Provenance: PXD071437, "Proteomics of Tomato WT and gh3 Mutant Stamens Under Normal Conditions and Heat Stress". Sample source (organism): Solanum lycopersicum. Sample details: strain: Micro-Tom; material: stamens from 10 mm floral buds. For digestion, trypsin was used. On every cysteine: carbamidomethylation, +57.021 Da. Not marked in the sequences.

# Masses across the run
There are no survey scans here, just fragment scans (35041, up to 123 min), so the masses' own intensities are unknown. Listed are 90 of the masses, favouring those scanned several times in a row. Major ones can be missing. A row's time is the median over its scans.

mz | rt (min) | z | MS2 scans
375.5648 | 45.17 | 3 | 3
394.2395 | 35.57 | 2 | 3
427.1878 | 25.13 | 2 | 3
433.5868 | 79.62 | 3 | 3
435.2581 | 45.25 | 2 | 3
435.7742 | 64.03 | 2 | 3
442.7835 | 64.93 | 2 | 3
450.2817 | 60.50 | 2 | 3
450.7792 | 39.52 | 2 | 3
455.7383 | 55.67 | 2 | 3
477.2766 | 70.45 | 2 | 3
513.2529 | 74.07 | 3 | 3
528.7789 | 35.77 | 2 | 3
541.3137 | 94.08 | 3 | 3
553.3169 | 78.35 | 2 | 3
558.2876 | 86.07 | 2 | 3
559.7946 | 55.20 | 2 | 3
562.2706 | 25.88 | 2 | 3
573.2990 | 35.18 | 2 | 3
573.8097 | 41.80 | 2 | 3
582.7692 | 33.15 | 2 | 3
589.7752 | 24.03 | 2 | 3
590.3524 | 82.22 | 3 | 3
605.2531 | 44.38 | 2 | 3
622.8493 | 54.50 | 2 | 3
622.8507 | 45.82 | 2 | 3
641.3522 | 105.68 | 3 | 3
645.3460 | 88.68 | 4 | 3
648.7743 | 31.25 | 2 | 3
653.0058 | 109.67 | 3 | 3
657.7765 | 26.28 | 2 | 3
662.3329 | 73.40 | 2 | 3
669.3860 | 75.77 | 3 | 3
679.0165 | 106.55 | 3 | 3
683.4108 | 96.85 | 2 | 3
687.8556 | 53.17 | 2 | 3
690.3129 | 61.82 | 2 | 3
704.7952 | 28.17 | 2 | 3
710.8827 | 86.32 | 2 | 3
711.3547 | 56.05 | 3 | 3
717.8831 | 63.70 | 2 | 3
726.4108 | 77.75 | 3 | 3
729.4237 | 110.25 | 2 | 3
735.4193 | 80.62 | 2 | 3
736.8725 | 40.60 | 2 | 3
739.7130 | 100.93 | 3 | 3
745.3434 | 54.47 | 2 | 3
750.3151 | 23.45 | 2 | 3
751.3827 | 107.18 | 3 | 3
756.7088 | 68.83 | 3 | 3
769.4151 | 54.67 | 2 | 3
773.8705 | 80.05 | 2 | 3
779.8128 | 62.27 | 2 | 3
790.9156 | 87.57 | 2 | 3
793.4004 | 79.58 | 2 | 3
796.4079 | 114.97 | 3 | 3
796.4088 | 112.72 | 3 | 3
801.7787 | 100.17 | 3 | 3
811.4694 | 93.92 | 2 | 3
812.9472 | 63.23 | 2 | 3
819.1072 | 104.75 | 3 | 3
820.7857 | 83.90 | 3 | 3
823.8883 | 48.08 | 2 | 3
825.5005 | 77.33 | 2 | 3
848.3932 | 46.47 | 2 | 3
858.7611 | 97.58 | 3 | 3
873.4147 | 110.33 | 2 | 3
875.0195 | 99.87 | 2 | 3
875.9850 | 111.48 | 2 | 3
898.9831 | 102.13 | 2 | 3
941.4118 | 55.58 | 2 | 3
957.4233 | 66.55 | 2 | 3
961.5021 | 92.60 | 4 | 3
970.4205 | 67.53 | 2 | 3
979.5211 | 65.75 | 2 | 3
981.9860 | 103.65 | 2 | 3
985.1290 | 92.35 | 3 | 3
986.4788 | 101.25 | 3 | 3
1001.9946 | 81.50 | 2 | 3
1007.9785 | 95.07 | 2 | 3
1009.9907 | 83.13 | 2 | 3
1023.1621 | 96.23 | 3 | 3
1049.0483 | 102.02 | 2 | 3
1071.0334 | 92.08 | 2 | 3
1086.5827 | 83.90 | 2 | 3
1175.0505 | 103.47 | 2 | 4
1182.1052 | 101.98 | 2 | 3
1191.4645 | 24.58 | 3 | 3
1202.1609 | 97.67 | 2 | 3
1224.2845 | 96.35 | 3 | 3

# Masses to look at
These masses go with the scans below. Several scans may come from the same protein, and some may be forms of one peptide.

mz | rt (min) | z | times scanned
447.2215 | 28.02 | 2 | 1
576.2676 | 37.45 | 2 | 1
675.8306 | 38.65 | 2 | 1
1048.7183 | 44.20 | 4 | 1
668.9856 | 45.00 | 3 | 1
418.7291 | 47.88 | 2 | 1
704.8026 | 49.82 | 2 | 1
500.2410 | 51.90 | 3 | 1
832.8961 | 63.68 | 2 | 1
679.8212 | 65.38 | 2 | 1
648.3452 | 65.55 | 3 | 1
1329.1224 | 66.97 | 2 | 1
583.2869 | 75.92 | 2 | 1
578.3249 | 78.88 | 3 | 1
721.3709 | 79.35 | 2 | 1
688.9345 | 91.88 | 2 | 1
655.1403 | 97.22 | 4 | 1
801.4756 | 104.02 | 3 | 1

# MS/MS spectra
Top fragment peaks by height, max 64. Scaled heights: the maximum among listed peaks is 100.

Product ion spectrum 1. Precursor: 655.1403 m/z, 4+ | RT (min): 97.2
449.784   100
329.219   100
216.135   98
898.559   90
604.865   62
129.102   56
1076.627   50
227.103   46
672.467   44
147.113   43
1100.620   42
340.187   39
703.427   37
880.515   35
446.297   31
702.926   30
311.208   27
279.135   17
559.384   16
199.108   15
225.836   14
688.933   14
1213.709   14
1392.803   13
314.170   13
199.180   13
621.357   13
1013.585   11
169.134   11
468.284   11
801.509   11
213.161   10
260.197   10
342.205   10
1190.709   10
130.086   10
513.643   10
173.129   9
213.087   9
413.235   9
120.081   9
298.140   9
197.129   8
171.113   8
Match: SKIPTLTKPELPVISDPEILSVLK - confident, 99%
Protein: Uncharacterized protein (LOC104645467, A0A3Q7FBG0)
Assignments:
m/z 449.784: y(8)²⁺
m/z 329.219: b(3)
m/z 216.135: b(2)
m/z 898.559: y(8)
m/z 604.865: b(11)²⁺
m/z 129.102: y(1)-H2O
m/z 227.103: int PE
m/z 672.467: y(6)
m/z 147.113: y(1)
m/z 1100.620: y(10)
m/z 340.187: int PEL
m/z 703.427: b(13)²⁺+i
m/z 446.297: y(4)
m/z 702.926: b(13)²⁺
m/z 311.208: b(3)-H2O
m/z 559.384: y(5)
m/z 199.108: b(2)-NH3
m/z 1213.709: y(11)
m/z 1392.803: y(13)-NH3
m/z 1013.585: y(9)
m/z 169.134: int PV-CO
m/z 468.284: int KPEL
m/z 801.509: y(7)
m/z 213.161: int VI
m/z 260.197: y(2)
m/z 1190.709: b(11)-H2O
m/z 130.086: y(1)-NH3
m/z 213.087: int DP
m/z 197.129: int PV

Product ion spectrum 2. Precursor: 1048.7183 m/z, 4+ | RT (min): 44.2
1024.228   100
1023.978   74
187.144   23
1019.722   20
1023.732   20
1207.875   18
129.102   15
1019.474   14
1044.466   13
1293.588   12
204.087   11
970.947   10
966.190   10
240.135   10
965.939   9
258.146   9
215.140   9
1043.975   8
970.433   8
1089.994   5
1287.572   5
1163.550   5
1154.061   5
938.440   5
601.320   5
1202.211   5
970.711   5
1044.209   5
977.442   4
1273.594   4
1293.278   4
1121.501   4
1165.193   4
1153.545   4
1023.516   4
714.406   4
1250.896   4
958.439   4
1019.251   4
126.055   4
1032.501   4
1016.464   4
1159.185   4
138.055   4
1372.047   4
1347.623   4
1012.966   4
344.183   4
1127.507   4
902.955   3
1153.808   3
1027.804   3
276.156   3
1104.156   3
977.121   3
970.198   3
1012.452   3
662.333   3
Match: unidentified

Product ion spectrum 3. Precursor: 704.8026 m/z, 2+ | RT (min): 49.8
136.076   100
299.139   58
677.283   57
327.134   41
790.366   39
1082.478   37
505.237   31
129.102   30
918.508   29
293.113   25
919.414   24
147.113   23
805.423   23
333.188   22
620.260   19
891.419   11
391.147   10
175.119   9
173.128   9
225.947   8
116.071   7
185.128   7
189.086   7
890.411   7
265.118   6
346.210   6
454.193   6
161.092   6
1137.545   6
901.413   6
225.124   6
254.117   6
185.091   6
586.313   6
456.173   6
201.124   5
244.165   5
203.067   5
Match: YYYEIGN(deam)GDSAR - confident, 99%
Protein: Purple acid phosphatase (A0A3Q7JSD6)
Assignments:
m/z 136.076: immonium Y
m/z 299.139: a(2)
m/z 677.283: y(7)
m/z 327.134: b(2)
m/z 790.366: y(8)
m/z 1082.478: y(10)
m/z 505.237: y(5)
m/z 293.113: int YE
m/z 919.414: y(9)
m/z 333.188: y(3)
m/z 620.260: y(6)
m/z 175.119: y(1)
m/z 265.118: int YE-CO
m/z 901.413: y(9)-H2O
m/z 456.173: int YYE
m/z 203.067: int DS

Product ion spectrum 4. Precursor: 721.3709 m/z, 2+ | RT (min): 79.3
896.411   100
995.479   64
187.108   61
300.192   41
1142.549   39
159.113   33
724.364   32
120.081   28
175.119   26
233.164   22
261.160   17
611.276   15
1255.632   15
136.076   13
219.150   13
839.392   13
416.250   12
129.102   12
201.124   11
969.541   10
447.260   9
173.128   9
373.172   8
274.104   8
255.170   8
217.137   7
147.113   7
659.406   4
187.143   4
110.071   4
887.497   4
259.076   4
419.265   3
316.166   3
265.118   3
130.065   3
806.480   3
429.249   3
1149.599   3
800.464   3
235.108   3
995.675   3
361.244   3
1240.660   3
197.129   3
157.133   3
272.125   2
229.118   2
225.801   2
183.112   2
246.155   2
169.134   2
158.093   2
Match: SVLFVGDLSYADR - confident, 99%
Protein: Purple acid phosphatase (A0A3Q7JSD6)
Assignments:
m/z 896.411: y(8)
m/z 995.479: y(9)
m/z 187.108: b(2)
m/z 300.192: b(3)
m/z 1142.549: y(10)
m/z 159.113: a(2)
m/z 724.364: y(6)
m/z 120.081: immonium F
m/z 175.119: y(1)
m/z 233.164: int LF-CO
m/z 261.160: int LF
m/z 611.276: y(5)
m/z 1255.632: y(11)
m/z 136.076: immonium Y
m/z 839.392: y(7)
m/z 201.124: int LS
m/z 447.260: b(4)
m/z 173.128: int LS-CO
m/z 373.172: int GDLS
m/z 419.265: a(4)
m/z 429.249: b(4)-H2O
m/z 235.108: int YA
m/z 272.125: int VGD
m/z 229.118: int DL
m/z 183.112: int LS-H2O
m/z 158.093: y(1)-NH3

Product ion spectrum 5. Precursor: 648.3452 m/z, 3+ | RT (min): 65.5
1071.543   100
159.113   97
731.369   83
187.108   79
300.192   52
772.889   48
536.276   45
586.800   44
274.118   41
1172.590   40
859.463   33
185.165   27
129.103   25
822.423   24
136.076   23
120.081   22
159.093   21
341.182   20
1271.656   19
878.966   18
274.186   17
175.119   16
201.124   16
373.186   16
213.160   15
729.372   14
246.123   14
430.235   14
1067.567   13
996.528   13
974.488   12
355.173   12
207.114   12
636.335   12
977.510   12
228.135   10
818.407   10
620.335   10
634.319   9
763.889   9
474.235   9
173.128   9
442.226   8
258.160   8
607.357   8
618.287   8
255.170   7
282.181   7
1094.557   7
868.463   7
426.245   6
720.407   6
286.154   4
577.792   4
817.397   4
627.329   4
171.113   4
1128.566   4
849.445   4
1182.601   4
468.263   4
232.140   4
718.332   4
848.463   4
Match: SVIVSWVTPDKPGSSEVR - confident, 99%
Protein: Purple acid phosphatase (A0A3Q7JSD6)
Assignments:
m/z 1071.543: y(10)
m/z 159.113: a(2)
m/z 731.369: y(7)
m/z 187.108: b(2)
m/z 300.192: b(3)
m/z 772.889: y(14)²⁺
m/z 536.276: y(10)²⁺
m/z 586.800: y(11)²⁺
m/z 274.118: int SW
m/z 1172.590: y(11)
m/z 859.463: y(8)
m/z 185.165: int VI-CO
m/z 822.423: y(15)²⁺
m/z 159.093: immonium W
m/z 341.182: int PDK
m/z 1271.656: y(12)
m/z 878.966: y(16)²⁺
m/z 274.186: y(2)
m/z 175.119: y(1)
m/z 201.124: int VT
m/z 373.186: int VSW
m/z 213.160: int VI
m/z 729.372: y(13)²⁺
m/z 246.123: int SW-CO
m/z 430.235: y(8)²⁺
m/z 974.488: y(9)
m/z 636.335: y(12)²⁺
m/z 634.319: y(6)
m/z 763.889: y(14)-H2O²⁺
m/z 474.235: int SWVT
m/z 173.128: int VT-CO
m/z 258.160: int WV-CO
m/z 282.181: b(3)-H2O
m/z 286.154: int WV
m/z 577.792: y(11)-H2O²⁺
m/z 627.329: y(12)-H2O²⁺

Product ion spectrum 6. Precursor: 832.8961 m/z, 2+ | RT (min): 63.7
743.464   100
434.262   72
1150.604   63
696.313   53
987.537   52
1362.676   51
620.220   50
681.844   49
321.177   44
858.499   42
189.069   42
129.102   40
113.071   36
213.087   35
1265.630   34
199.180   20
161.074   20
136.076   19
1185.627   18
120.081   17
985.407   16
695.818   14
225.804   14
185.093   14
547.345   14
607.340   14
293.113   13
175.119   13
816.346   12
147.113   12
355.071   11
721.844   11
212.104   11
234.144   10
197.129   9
Match: GMNPDYEDPVILSSK - confident, 99%
Protein: Uncharacterized protein (LOC101255787, A0A3Q7G5J6)
Assignments:
m/z 743.464: y(7)
m/z 434.262: y(4)
m/z 1150.604: y(10)
m/z 987.537: y(9)
m/z 1362.676: y(12)
m/z 620.220: int PDYED
m/z 681.844: y(12)²⁺
m/z 321.177: y(3)
m/z 858.499: y(8)
m/z 189.069: b(2)
m/z 129.102: y(1)-H2O
m/z 213.087: int PD
m/z 1265.630: y(11)
m/z 161.074: a(2)
m/z 136.076: immonium Y
m/z 185.093: int PD-CO
m/z 547.345: y(5)
m/z 293.113: int YE
m/z 147.113: y(1)
m/z 212.104: int NP
m/z 234.144: y(2)
m/z 197.129: int PV

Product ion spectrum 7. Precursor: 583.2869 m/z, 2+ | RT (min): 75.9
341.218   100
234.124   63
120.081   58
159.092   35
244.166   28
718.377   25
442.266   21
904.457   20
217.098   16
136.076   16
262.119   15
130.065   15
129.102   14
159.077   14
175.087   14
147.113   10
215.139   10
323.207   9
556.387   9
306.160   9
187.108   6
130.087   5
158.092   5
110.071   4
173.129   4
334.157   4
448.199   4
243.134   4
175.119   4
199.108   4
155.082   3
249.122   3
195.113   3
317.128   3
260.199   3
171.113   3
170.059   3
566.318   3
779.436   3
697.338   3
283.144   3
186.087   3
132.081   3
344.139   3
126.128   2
Match: NFWFETPPK - confident, 99%
Protein: Purple acid phosphatase (A0A3Q7JSD6)
Assignments:
m/z 341.218: y(3)
m/z 234.124: a(2)
m/z 120.081: immonium F
m/z 159.092: immonium W
m/z 244.166: y(2)
m/z 718.377: y(6)
m/z 442.266: y(4)
m/z 904.457: y(7)
m/z 262.119: b(2)
m/z 129.102: y(1)-H2O
m/z 147.113: y(1)
m/z 323.207: y(3)-H2O
m/z 306.160: int FW-CO
m/z 130.087: y(1)-NH3
m/z 334.157: int FW
m/z 448.199: b(3)
m/z 199.108: int TP
m/z 195.113: int PP
m/z 171.113: int TP-CO

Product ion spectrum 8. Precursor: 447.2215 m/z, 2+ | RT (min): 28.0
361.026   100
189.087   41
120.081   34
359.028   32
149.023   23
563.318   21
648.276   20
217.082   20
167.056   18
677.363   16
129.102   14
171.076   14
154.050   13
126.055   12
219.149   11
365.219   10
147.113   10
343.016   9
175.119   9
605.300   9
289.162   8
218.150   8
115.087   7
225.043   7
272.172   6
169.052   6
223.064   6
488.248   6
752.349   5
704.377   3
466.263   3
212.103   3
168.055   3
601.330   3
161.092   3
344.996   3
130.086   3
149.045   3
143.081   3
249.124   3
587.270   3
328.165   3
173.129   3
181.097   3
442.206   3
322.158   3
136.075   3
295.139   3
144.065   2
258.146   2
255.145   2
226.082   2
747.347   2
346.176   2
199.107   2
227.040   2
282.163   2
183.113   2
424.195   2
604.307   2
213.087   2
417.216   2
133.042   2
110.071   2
Match: SENPTFAK - confident, 99%
Protein: Uncharacterized protein (LOC104645467, A0A3Q7FBG0)
Assignments:
m/z 189.087: a(2)
m/z 120.081: immonium F
m/z 563.318: y(5)
m/z 217.082: b(2)
m/z 677.363: y(6)
m/z 129.102: y(1)-H2O
m/z 365.219: y(3)
m/z 147.113: y(1)
m/z 218.150: y(2)
m/z 466.263: y(4)
m/z 130.086: y(1)-NH3
m/z 328.165: int PTF-H2O
m/z 346.176: int PTF
m/z 282.163: y(5)²⁺
m/z 417.216: int PTFA

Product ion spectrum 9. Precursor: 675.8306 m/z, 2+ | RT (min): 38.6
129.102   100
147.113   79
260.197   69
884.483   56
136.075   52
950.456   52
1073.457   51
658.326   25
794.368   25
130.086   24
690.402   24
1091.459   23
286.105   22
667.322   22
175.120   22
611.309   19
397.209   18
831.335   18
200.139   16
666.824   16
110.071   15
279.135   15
Match: ESSYGHSTLEIK - fairly confident, 90%
Protein: Purple acid phosphatase (A0A3Q7JSD6)
Assignments:
m/z 129.102: y(1)-H2O
m/z 147.113: y(1)
m/z 260.197: y(2)
m/z 884.483: y(8)
m/z 136.075: immonium Y
m/z 1073.457: b(10)-H2O
m/z 130.086: y(1)-NH3
m/z 690.402: y(6)
m/z 1091.459: b(10)
m/z 286.105: b(3)-H2O
m/z 667.322: parent-NH3²⁺
m/z 611.309: y(11)²⁺
m/z 666.824: parent-H2O²⁺
m/z 110.071: immonium H

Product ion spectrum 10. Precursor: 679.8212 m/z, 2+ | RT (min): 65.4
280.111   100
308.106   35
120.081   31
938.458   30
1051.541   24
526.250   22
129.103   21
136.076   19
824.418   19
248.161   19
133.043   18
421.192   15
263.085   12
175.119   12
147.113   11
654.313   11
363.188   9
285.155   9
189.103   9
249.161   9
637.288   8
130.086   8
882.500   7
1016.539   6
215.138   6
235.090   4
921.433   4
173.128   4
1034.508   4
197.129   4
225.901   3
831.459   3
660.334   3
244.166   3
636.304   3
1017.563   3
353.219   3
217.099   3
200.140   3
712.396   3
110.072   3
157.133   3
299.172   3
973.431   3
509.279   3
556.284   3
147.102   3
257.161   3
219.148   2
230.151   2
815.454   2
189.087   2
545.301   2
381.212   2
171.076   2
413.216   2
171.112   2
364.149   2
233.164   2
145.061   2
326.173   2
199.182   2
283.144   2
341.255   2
Match: CFLNGLQYDTK - confident, 99%
Protein: Purple acid phosphatase (A0A3Q7JSD6)
Assignments:
m/z 280.111: a(2)
m/z 308.106: b(2)
m/z 120.081: immonium F
m/z 938.458: y(8)
m/z 1051.541: y(9)
m/z 526.250: y(4)
m/z 129.103: y(1)-H2O
m/z 136.076: immonium Y
m/z 824.418: y(7)
m/z 248.161: y(2)
m/z 133.043: a(1)
m/z 421.192: b(3)
m/z 147.113: y(1)
m/z 654.313: y(5)
m/z 363.188: y(3)
m/z 285.155: int LNG
m/z 637.288: y(5)-NH3
m/z 130.086: y(1)-NH3
m/z 921.433: y(8)-NH3
m/z 1034.508: y(9)-NH3
m/z 636.304: y(5)-H2O
m/z 299.172: int GLQ
m/z 230.151: y(2)-H2O
m/z 413.216: int NGLQ
m/z 171.112: int GL

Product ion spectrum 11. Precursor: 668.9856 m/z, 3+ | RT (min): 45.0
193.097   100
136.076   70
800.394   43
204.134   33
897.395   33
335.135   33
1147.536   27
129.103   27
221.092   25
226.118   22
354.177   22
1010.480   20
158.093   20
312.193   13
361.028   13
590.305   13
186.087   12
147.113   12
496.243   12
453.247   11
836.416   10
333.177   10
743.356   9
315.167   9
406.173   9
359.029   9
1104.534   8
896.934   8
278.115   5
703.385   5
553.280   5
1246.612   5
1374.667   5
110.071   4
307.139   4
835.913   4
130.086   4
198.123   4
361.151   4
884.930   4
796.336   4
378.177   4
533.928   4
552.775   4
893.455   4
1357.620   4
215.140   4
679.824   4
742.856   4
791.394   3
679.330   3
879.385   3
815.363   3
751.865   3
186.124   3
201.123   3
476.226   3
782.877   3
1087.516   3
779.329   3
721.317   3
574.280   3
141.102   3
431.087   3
Match: GYNAPQQVHITQGDYEGK - confident, 99%
Protein: Purple acid phosphatase (A0A3Q7JSD6)
Assignments:
m/z 193.097: a(2)
m/z 136.076: immonium Y
m/z 800.394: y(14)²⁺
m/z 204.134: y(2)
m/z 897.395: y(8)
m/z 335.135: b(3)
m/z 1147.536: y(10)
m/z 129.103: y(1)-H2O
m/z 221.092: b(2)
m/z 226.118: int PQ
m/z 354.177: int PQQ
m/z 1010.480: y(9)
m/z 158.093: int NA-CO
m/z 590.305: int PQQVH
m/z 186.087: int NA
m/z 147.113: y(1)
m/z 496.243: y(4)
m/z 453.247: int PQQV
m/z 333.177: y(3)
m/z 743.356: y(13)-NH3²⁺
m/z 315.167: y(3)-H2O
m/z 406.173: b(4)
m/z 278.115: int YN
m/z 703.385: int PQQVHI
m/z 1246.612: y(11)
m/z 1374.667: y(12)
m/z 110.071: immonium H
m/z 307.139: a(3)
m/z 835.913: y(15)²⁺
m/z 130.086: y(1)-NH3
m/z 198.123: int PQ-CO
m/z 796.336: y(7)
m/z 378.177: a(4)
m/z 1357.620: y(12)-NH3
m/z 215.140: int IT
m/z 742.856: y(13)-H2O²⁺
m/z 791.394: y(14)-H2O²⁺
m/z 679.330: y(12)-NH3²⁺
m/z 879.385: y(8)-H2O
m/z 751.865: y(13)²⁺
m/z 186.124: y(2)-H2O
m/z 779.329: y(7)-NH3
m/z 574.280: y(10)²⁺

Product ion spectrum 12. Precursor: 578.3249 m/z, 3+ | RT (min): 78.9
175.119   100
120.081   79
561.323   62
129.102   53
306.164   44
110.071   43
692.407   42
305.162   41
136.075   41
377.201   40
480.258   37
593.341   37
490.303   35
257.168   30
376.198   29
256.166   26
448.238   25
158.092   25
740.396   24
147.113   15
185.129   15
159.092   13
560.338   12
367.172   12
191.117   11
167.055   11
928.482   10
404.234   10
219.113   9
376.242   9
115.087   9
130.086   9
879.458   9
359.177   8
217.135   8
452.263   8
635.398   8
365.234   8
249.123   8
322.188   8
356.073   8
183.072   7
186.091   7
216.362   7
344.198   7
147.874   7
Match: ASAHIIVLSTYSPFVK - confident, 99%
Protein: Purple acid phosphatase (A0A3Q7JSD6)
Assignments:
m/z 120.081: immonium F
m/z 129.102: y(1)-H2O
m/z 110.071: immonium H
m/z 692.407: b(7)
m/z 136.075: immonium Y
m/z 480.258: b(5)
m/z 593.341: b(6)
m/z 490.303: y(4)
m/z 740.396: y(6)
m/z 147.113: y(1)
m/z 367.172: b(4)
m/z 928.482: y(8)
m/z 130.086: y(1)-NH3
m/z 452.263: a(5)
m/z 322.188: int AHI
m/z 344.198: int PFV

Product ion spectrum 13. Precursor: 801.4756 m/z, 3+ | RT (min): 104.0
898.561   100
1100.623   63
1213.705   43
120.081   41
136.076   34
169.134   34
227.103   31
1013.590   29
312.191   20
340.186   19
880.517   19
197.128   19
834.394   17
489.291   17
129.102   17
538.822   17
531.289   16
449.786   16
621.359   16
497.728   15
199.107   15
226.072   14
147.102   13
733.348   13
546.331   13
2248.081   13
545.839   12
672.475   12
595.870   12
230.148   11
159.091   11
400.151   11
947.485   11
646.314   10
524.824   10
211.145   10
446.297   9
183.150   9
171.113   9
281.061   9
Against scan 1, this peptide measures about 215.13 Da lighter. Recurring here: that scan's y(4), y(6), y(8), y(8)²⁺, y(9), y(10) and y(11).
Match: IPTLTKPELPVISDPEILSVLK - fairly confident, 90%
Protein: Uncharacterized protein (LOC104645467, A0A3Q7FBG0)
Assignments:
m/z 898.561: y(8)
m/z 1100.623: y(10)
m/z 1213.705: y(11)
m/z 169.134: int PV-CO
m/z 227.103: int PE
m/z 1013.590: y(9)
m/z 312.191: b(3)
m/z 340.186: int PEL
m/z 880.517: b(8)
m/z 197.128: int PV
m/z 129.102: y(1)-H2O
m/z 449.786: y(8)²⁺
m/z 199.107: int PT
m/z 672.475: y(6)
m/z 230.148: int TK
m/z 211.145: b(2)
m/z 446.297: y(4)
m/z 183.150: a(2)
m/z 171.113: int PT-CO

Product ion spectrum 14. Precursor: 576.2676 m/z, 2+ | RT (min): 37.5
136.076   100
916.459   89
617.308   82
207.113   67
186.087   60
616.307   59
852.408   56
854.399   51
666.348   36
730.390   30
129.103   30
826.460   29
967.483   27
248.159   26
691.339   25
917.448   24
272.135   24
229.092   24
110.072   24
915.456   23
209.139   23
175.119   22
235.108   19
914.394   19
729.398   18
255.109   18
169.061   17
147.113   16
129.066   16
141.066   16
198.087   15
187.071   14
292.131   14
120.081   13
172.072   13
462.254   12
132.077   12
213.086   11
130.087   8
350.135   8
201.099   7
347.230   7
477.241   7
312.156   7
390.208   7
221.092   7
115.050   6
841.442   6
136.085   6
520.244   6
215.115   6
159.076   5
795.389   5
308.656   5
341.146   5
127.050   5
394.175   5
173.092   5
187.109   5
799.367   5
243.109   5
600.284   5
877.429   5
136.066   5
Match: GGGGAGEGFDVTK - confident, 99%
Protein: Uncharacterized protein (LOC101255787, A0A3Q7G5J6)
Assignments:
m/z 852.408: y(8)
m/z 666.348: y(6)
m/z 129.103: y(1)-H2O
m/z 248.159: y(2)
m/z 229.092: b(4)
m/z 147.113: y(1)
m/z 120.081: immonium F
m/z 172.072: b(3)
m/z 462.254: y(4)
m/z 130.087: y(1)-NH3
m/z 201.099: a(4)
m/z 347.230: y(3)
m/z 115.050: b(2)
m/z 795.389: y(7)
Looks chimeric with: GQIYDVSQSR/2 at m/z 576.79, with y(1) 175.119, b(2) 186.087, y(3) 390.208, y(4) 477.241, y(6) 691.339, y(7) 854.399, y(8) 967.483

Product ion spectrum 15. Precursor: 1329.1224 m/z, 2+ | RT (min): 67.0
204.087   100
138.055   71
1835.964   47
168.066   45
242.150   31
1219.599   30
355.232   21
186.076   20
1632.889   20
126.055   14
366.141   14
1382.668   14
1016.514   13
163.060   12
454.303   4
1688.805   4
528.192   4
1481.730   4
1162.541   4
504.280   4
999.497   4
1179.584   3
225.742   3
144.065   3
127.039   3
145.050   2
Match: none found

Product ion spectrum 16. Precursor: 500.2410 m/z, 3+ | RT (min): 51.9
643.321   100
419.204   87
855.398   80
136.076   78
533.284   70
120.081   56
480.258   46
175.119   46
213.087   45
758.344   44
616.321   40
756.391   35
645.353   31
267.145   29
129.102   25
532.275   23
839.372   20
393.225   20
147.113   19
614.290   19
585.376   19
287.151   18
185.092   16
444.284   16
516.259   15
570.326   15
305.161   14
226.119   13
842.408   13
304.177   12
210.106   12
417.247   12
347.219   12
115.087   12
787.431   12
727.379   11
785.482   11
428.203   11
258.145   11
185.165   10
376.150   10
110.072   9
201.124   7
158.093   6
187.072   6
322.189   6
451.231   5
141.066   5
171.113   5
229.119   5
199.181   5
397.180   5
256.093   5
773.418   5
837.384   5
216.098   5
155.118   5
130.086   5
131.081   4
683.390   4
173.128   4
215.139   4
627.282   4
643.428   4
Match: FRDPQPDYSAFR - confident, 99%
Protein: Purple acid phosphatase (A0A3Q7JSD6)
Assignments:
m/z 643.321: y(5)
m/z 419.204: b(3)
m/z 855.398: y(7)
m/z 136.076: immonium Y
m/z 120.081: immonium F
m/z 480.258: y(4)
m/z 175.119: y(1)
m/z 213.087: int DP
m/z 758.344: y(6)
m/z 839.372: b(7)-NH3
m/z 393.225: y(3)
m/z 287.151: b(2)-NH3
m/z 185.092: int DP-CO
m/z 516.259: b(4)
m/z 305.161: y(2)-NH3
m/z 226.119: int PQ
m/z 304.177: b(2)
m/z 210.106: b(3)²⁺
m/z 428.203: y(7)²⁺
m/z 376.150: int PDY
m/z 158.093: y(1)-NH3
m/z 322.189: y(2)
m/z 837.384: y(7)-H2O

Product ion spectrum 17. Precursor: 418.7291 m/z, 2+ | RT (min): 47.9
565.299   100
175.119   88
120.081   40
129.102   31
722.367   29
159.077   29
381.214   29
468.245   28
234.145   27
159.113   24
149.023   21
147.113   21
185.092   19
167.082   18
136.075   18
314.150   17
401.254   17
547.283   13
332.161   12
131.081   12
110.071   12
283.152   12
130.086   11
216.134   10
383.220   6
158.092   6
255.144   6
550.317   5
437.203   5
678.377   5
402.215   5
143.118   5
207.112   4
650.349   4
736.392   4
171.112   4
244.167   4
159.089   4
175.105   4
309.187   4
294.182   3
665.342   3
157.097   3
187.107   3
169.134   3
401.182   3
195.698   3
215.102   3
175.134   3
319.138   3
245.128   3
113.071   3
Match: TGIPSFSK - confident, 99%
Protein: Uncharacterized protein (LOC104645467, A0A3Q7FBG0)
Assignments:
m/z 565.299: y(5)
m/z 120.081: immonium F
m/z 129.102: y(1)-H2O
m/z 159.077: b(2)
m/z 381.214: y(3)
m/z 468.245: y(4)
m/z 234.145: y(2)
m/z 147.113: y(1)
m/z 185.092: int PS
m/z 167.082: int PS-H2O
m/z 314.150: int PSF-H2O
m/z 547.283: y(5)-H2O
m/z 332.161: int PSF
m/z 131.081: a(2)
m/z 283.152: y(5)²⁺
m/z 130.086: y(1)-NH3
m/z 216.134: y(2)-H2O
m/z 678.377: y(6)
m/z 143.118: int GI-CO
m/z 171.112: int GI
m/z 244.167: a(3)
m/z 157.097: int PS-CO

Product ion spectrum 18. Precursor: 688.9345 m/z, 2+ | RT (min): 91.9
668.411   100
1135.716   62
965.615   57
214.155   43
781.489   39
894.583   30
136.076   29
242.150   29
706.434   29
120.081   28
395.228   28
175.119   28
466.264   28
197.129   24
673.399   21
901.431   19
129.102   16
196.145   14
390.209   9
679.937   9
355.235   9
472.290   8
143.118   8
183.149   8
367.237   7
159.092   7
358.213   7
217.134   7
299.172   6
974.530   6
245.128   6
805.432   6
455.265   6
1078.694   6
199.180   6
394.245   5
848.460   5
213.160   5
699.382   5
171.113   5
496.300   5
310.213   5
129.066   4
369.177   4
Match: QIGLALLPVPVTR - confident, 99%
Protein: Rhodanese domain-containing protein (LOC101262961, A0A3Q7ID32)
Assignments:
m/z 668.411: y(6)
m/z 1135.716: y(11)
m/z 965.615: y(9)
m/z 214.155: a(2)
m/z 781.489: y(7)
m/z 894.583: y(8)
m/z 242.150: b(2)
m/z 395.228: b(4)-NH3
m/z 175.119: y(1)
m/z 466.264: b(5)-NH3
m/z 197.129: int PV
m/z 679.937: parent-H2O²⁺
m/z 355.235: int IGLA
m/z 472.290: y(4)
m/z 143.118: int IG-CO
m/z 358.213: y(3)-NH3
m/z 299.172: b(3)
m/z 455.265: y(4)-NH3
m/z 1078.694: y(10)
m/z 394.245: b(4)-H2O
m/z 171.113: int IG
m/z 310.213: int LPV

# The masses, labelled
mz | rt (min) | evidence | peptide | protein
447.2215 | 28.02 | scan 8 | SENPTFAK | Uncharacterized protein (A0A3Q7FBG0)
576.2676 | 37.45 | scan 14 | GGGGAGEGFDVTK | Uncharacterized protein (A0A3Q7G5J6)
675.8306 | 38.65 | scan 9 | ESSYGHSTLEIK | Purple acid phosphatase (A0A3Q7JSD6)
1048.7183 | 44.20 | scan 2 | no label | -
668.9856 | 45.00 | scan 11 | GYNAPQQVHITQGDYEGK | Purple acid phosphatase (A0A3Q7JSD6)
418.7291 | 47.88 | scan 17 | TGIPSFSK | Uncharacterized protein (A0A3Q7FBG0)
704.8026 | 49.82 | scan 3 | YYYEIGN(deam)GDSAR | Purple acid phosphatase (A0A3Q7JSD6)
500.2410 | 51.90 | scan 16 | FRDPQPDYSAFR | Purple acid phosphatase (A0A3Q7JSD6)
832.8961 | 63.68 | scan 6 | GMNPDYEDPVILSSK | Uncharacterized protein (A0A3Q7G5J6)
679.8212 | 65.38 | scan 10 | CFLNGLQYDTK | Purple acid phosphatase (A0A3Q7JSD6)
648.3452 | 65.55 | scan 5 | SVIVSWVTPDKPGSSEVR | Purple acid phosphatase (A0A3Q7JSD6)
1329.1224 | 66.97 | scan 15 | no label | -
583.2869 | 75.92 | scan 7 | NFWFETPPK | Purple acid phosphatase (A0A3Q7JSD6)
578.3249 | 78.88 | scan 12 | ASAHIIVLSTYSPFVK | Purple acid phosphatase (A0A3Q7JSD6)
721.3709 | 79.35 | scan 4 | SVLFVGDLSYADR | Purple acid phosphatase (A0A3Q7JSD6)
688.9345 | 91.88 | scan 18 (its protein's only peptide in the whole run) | QIGLALLPVPVTR | Rhodanese domain-containing protein (A0A3Q7ID32) (rests on one peptide)
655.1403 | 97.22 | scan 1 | SKIPTLTKPELPVISDPEILSVLK | Uncharacterized protein (A0A3Q7FBG0)
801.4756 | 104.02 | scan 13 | IPTLTKPELPVISDPEILSVLK | Uncharacterized protein (A0A3Q7FBG0)

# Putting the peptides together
- Scans 1, 8, 13 and 17: 4 peptides of Uncharacterized protein (LOC104645467, A0A3Q7FBG0). These scans cover residues 325-332, 373-380 and 944-967 of its 982 residues.
- Scans 3, 4, 5, 7, 9, 10, 11, 12 and 16: 9 peptides of Purple acid phosphatase (A0A3Q7JSD6). These scans cover residues 49-84, 116-147, 182-194, 268-283 and 397-420 of its 489 residues.
- Scans 6 and 14: 2 peptides of Uncharacterized protein (LOC101255787, A0A3Q7G5J6). These scans cover residues 98-110 and 349-363 of its 417 residues.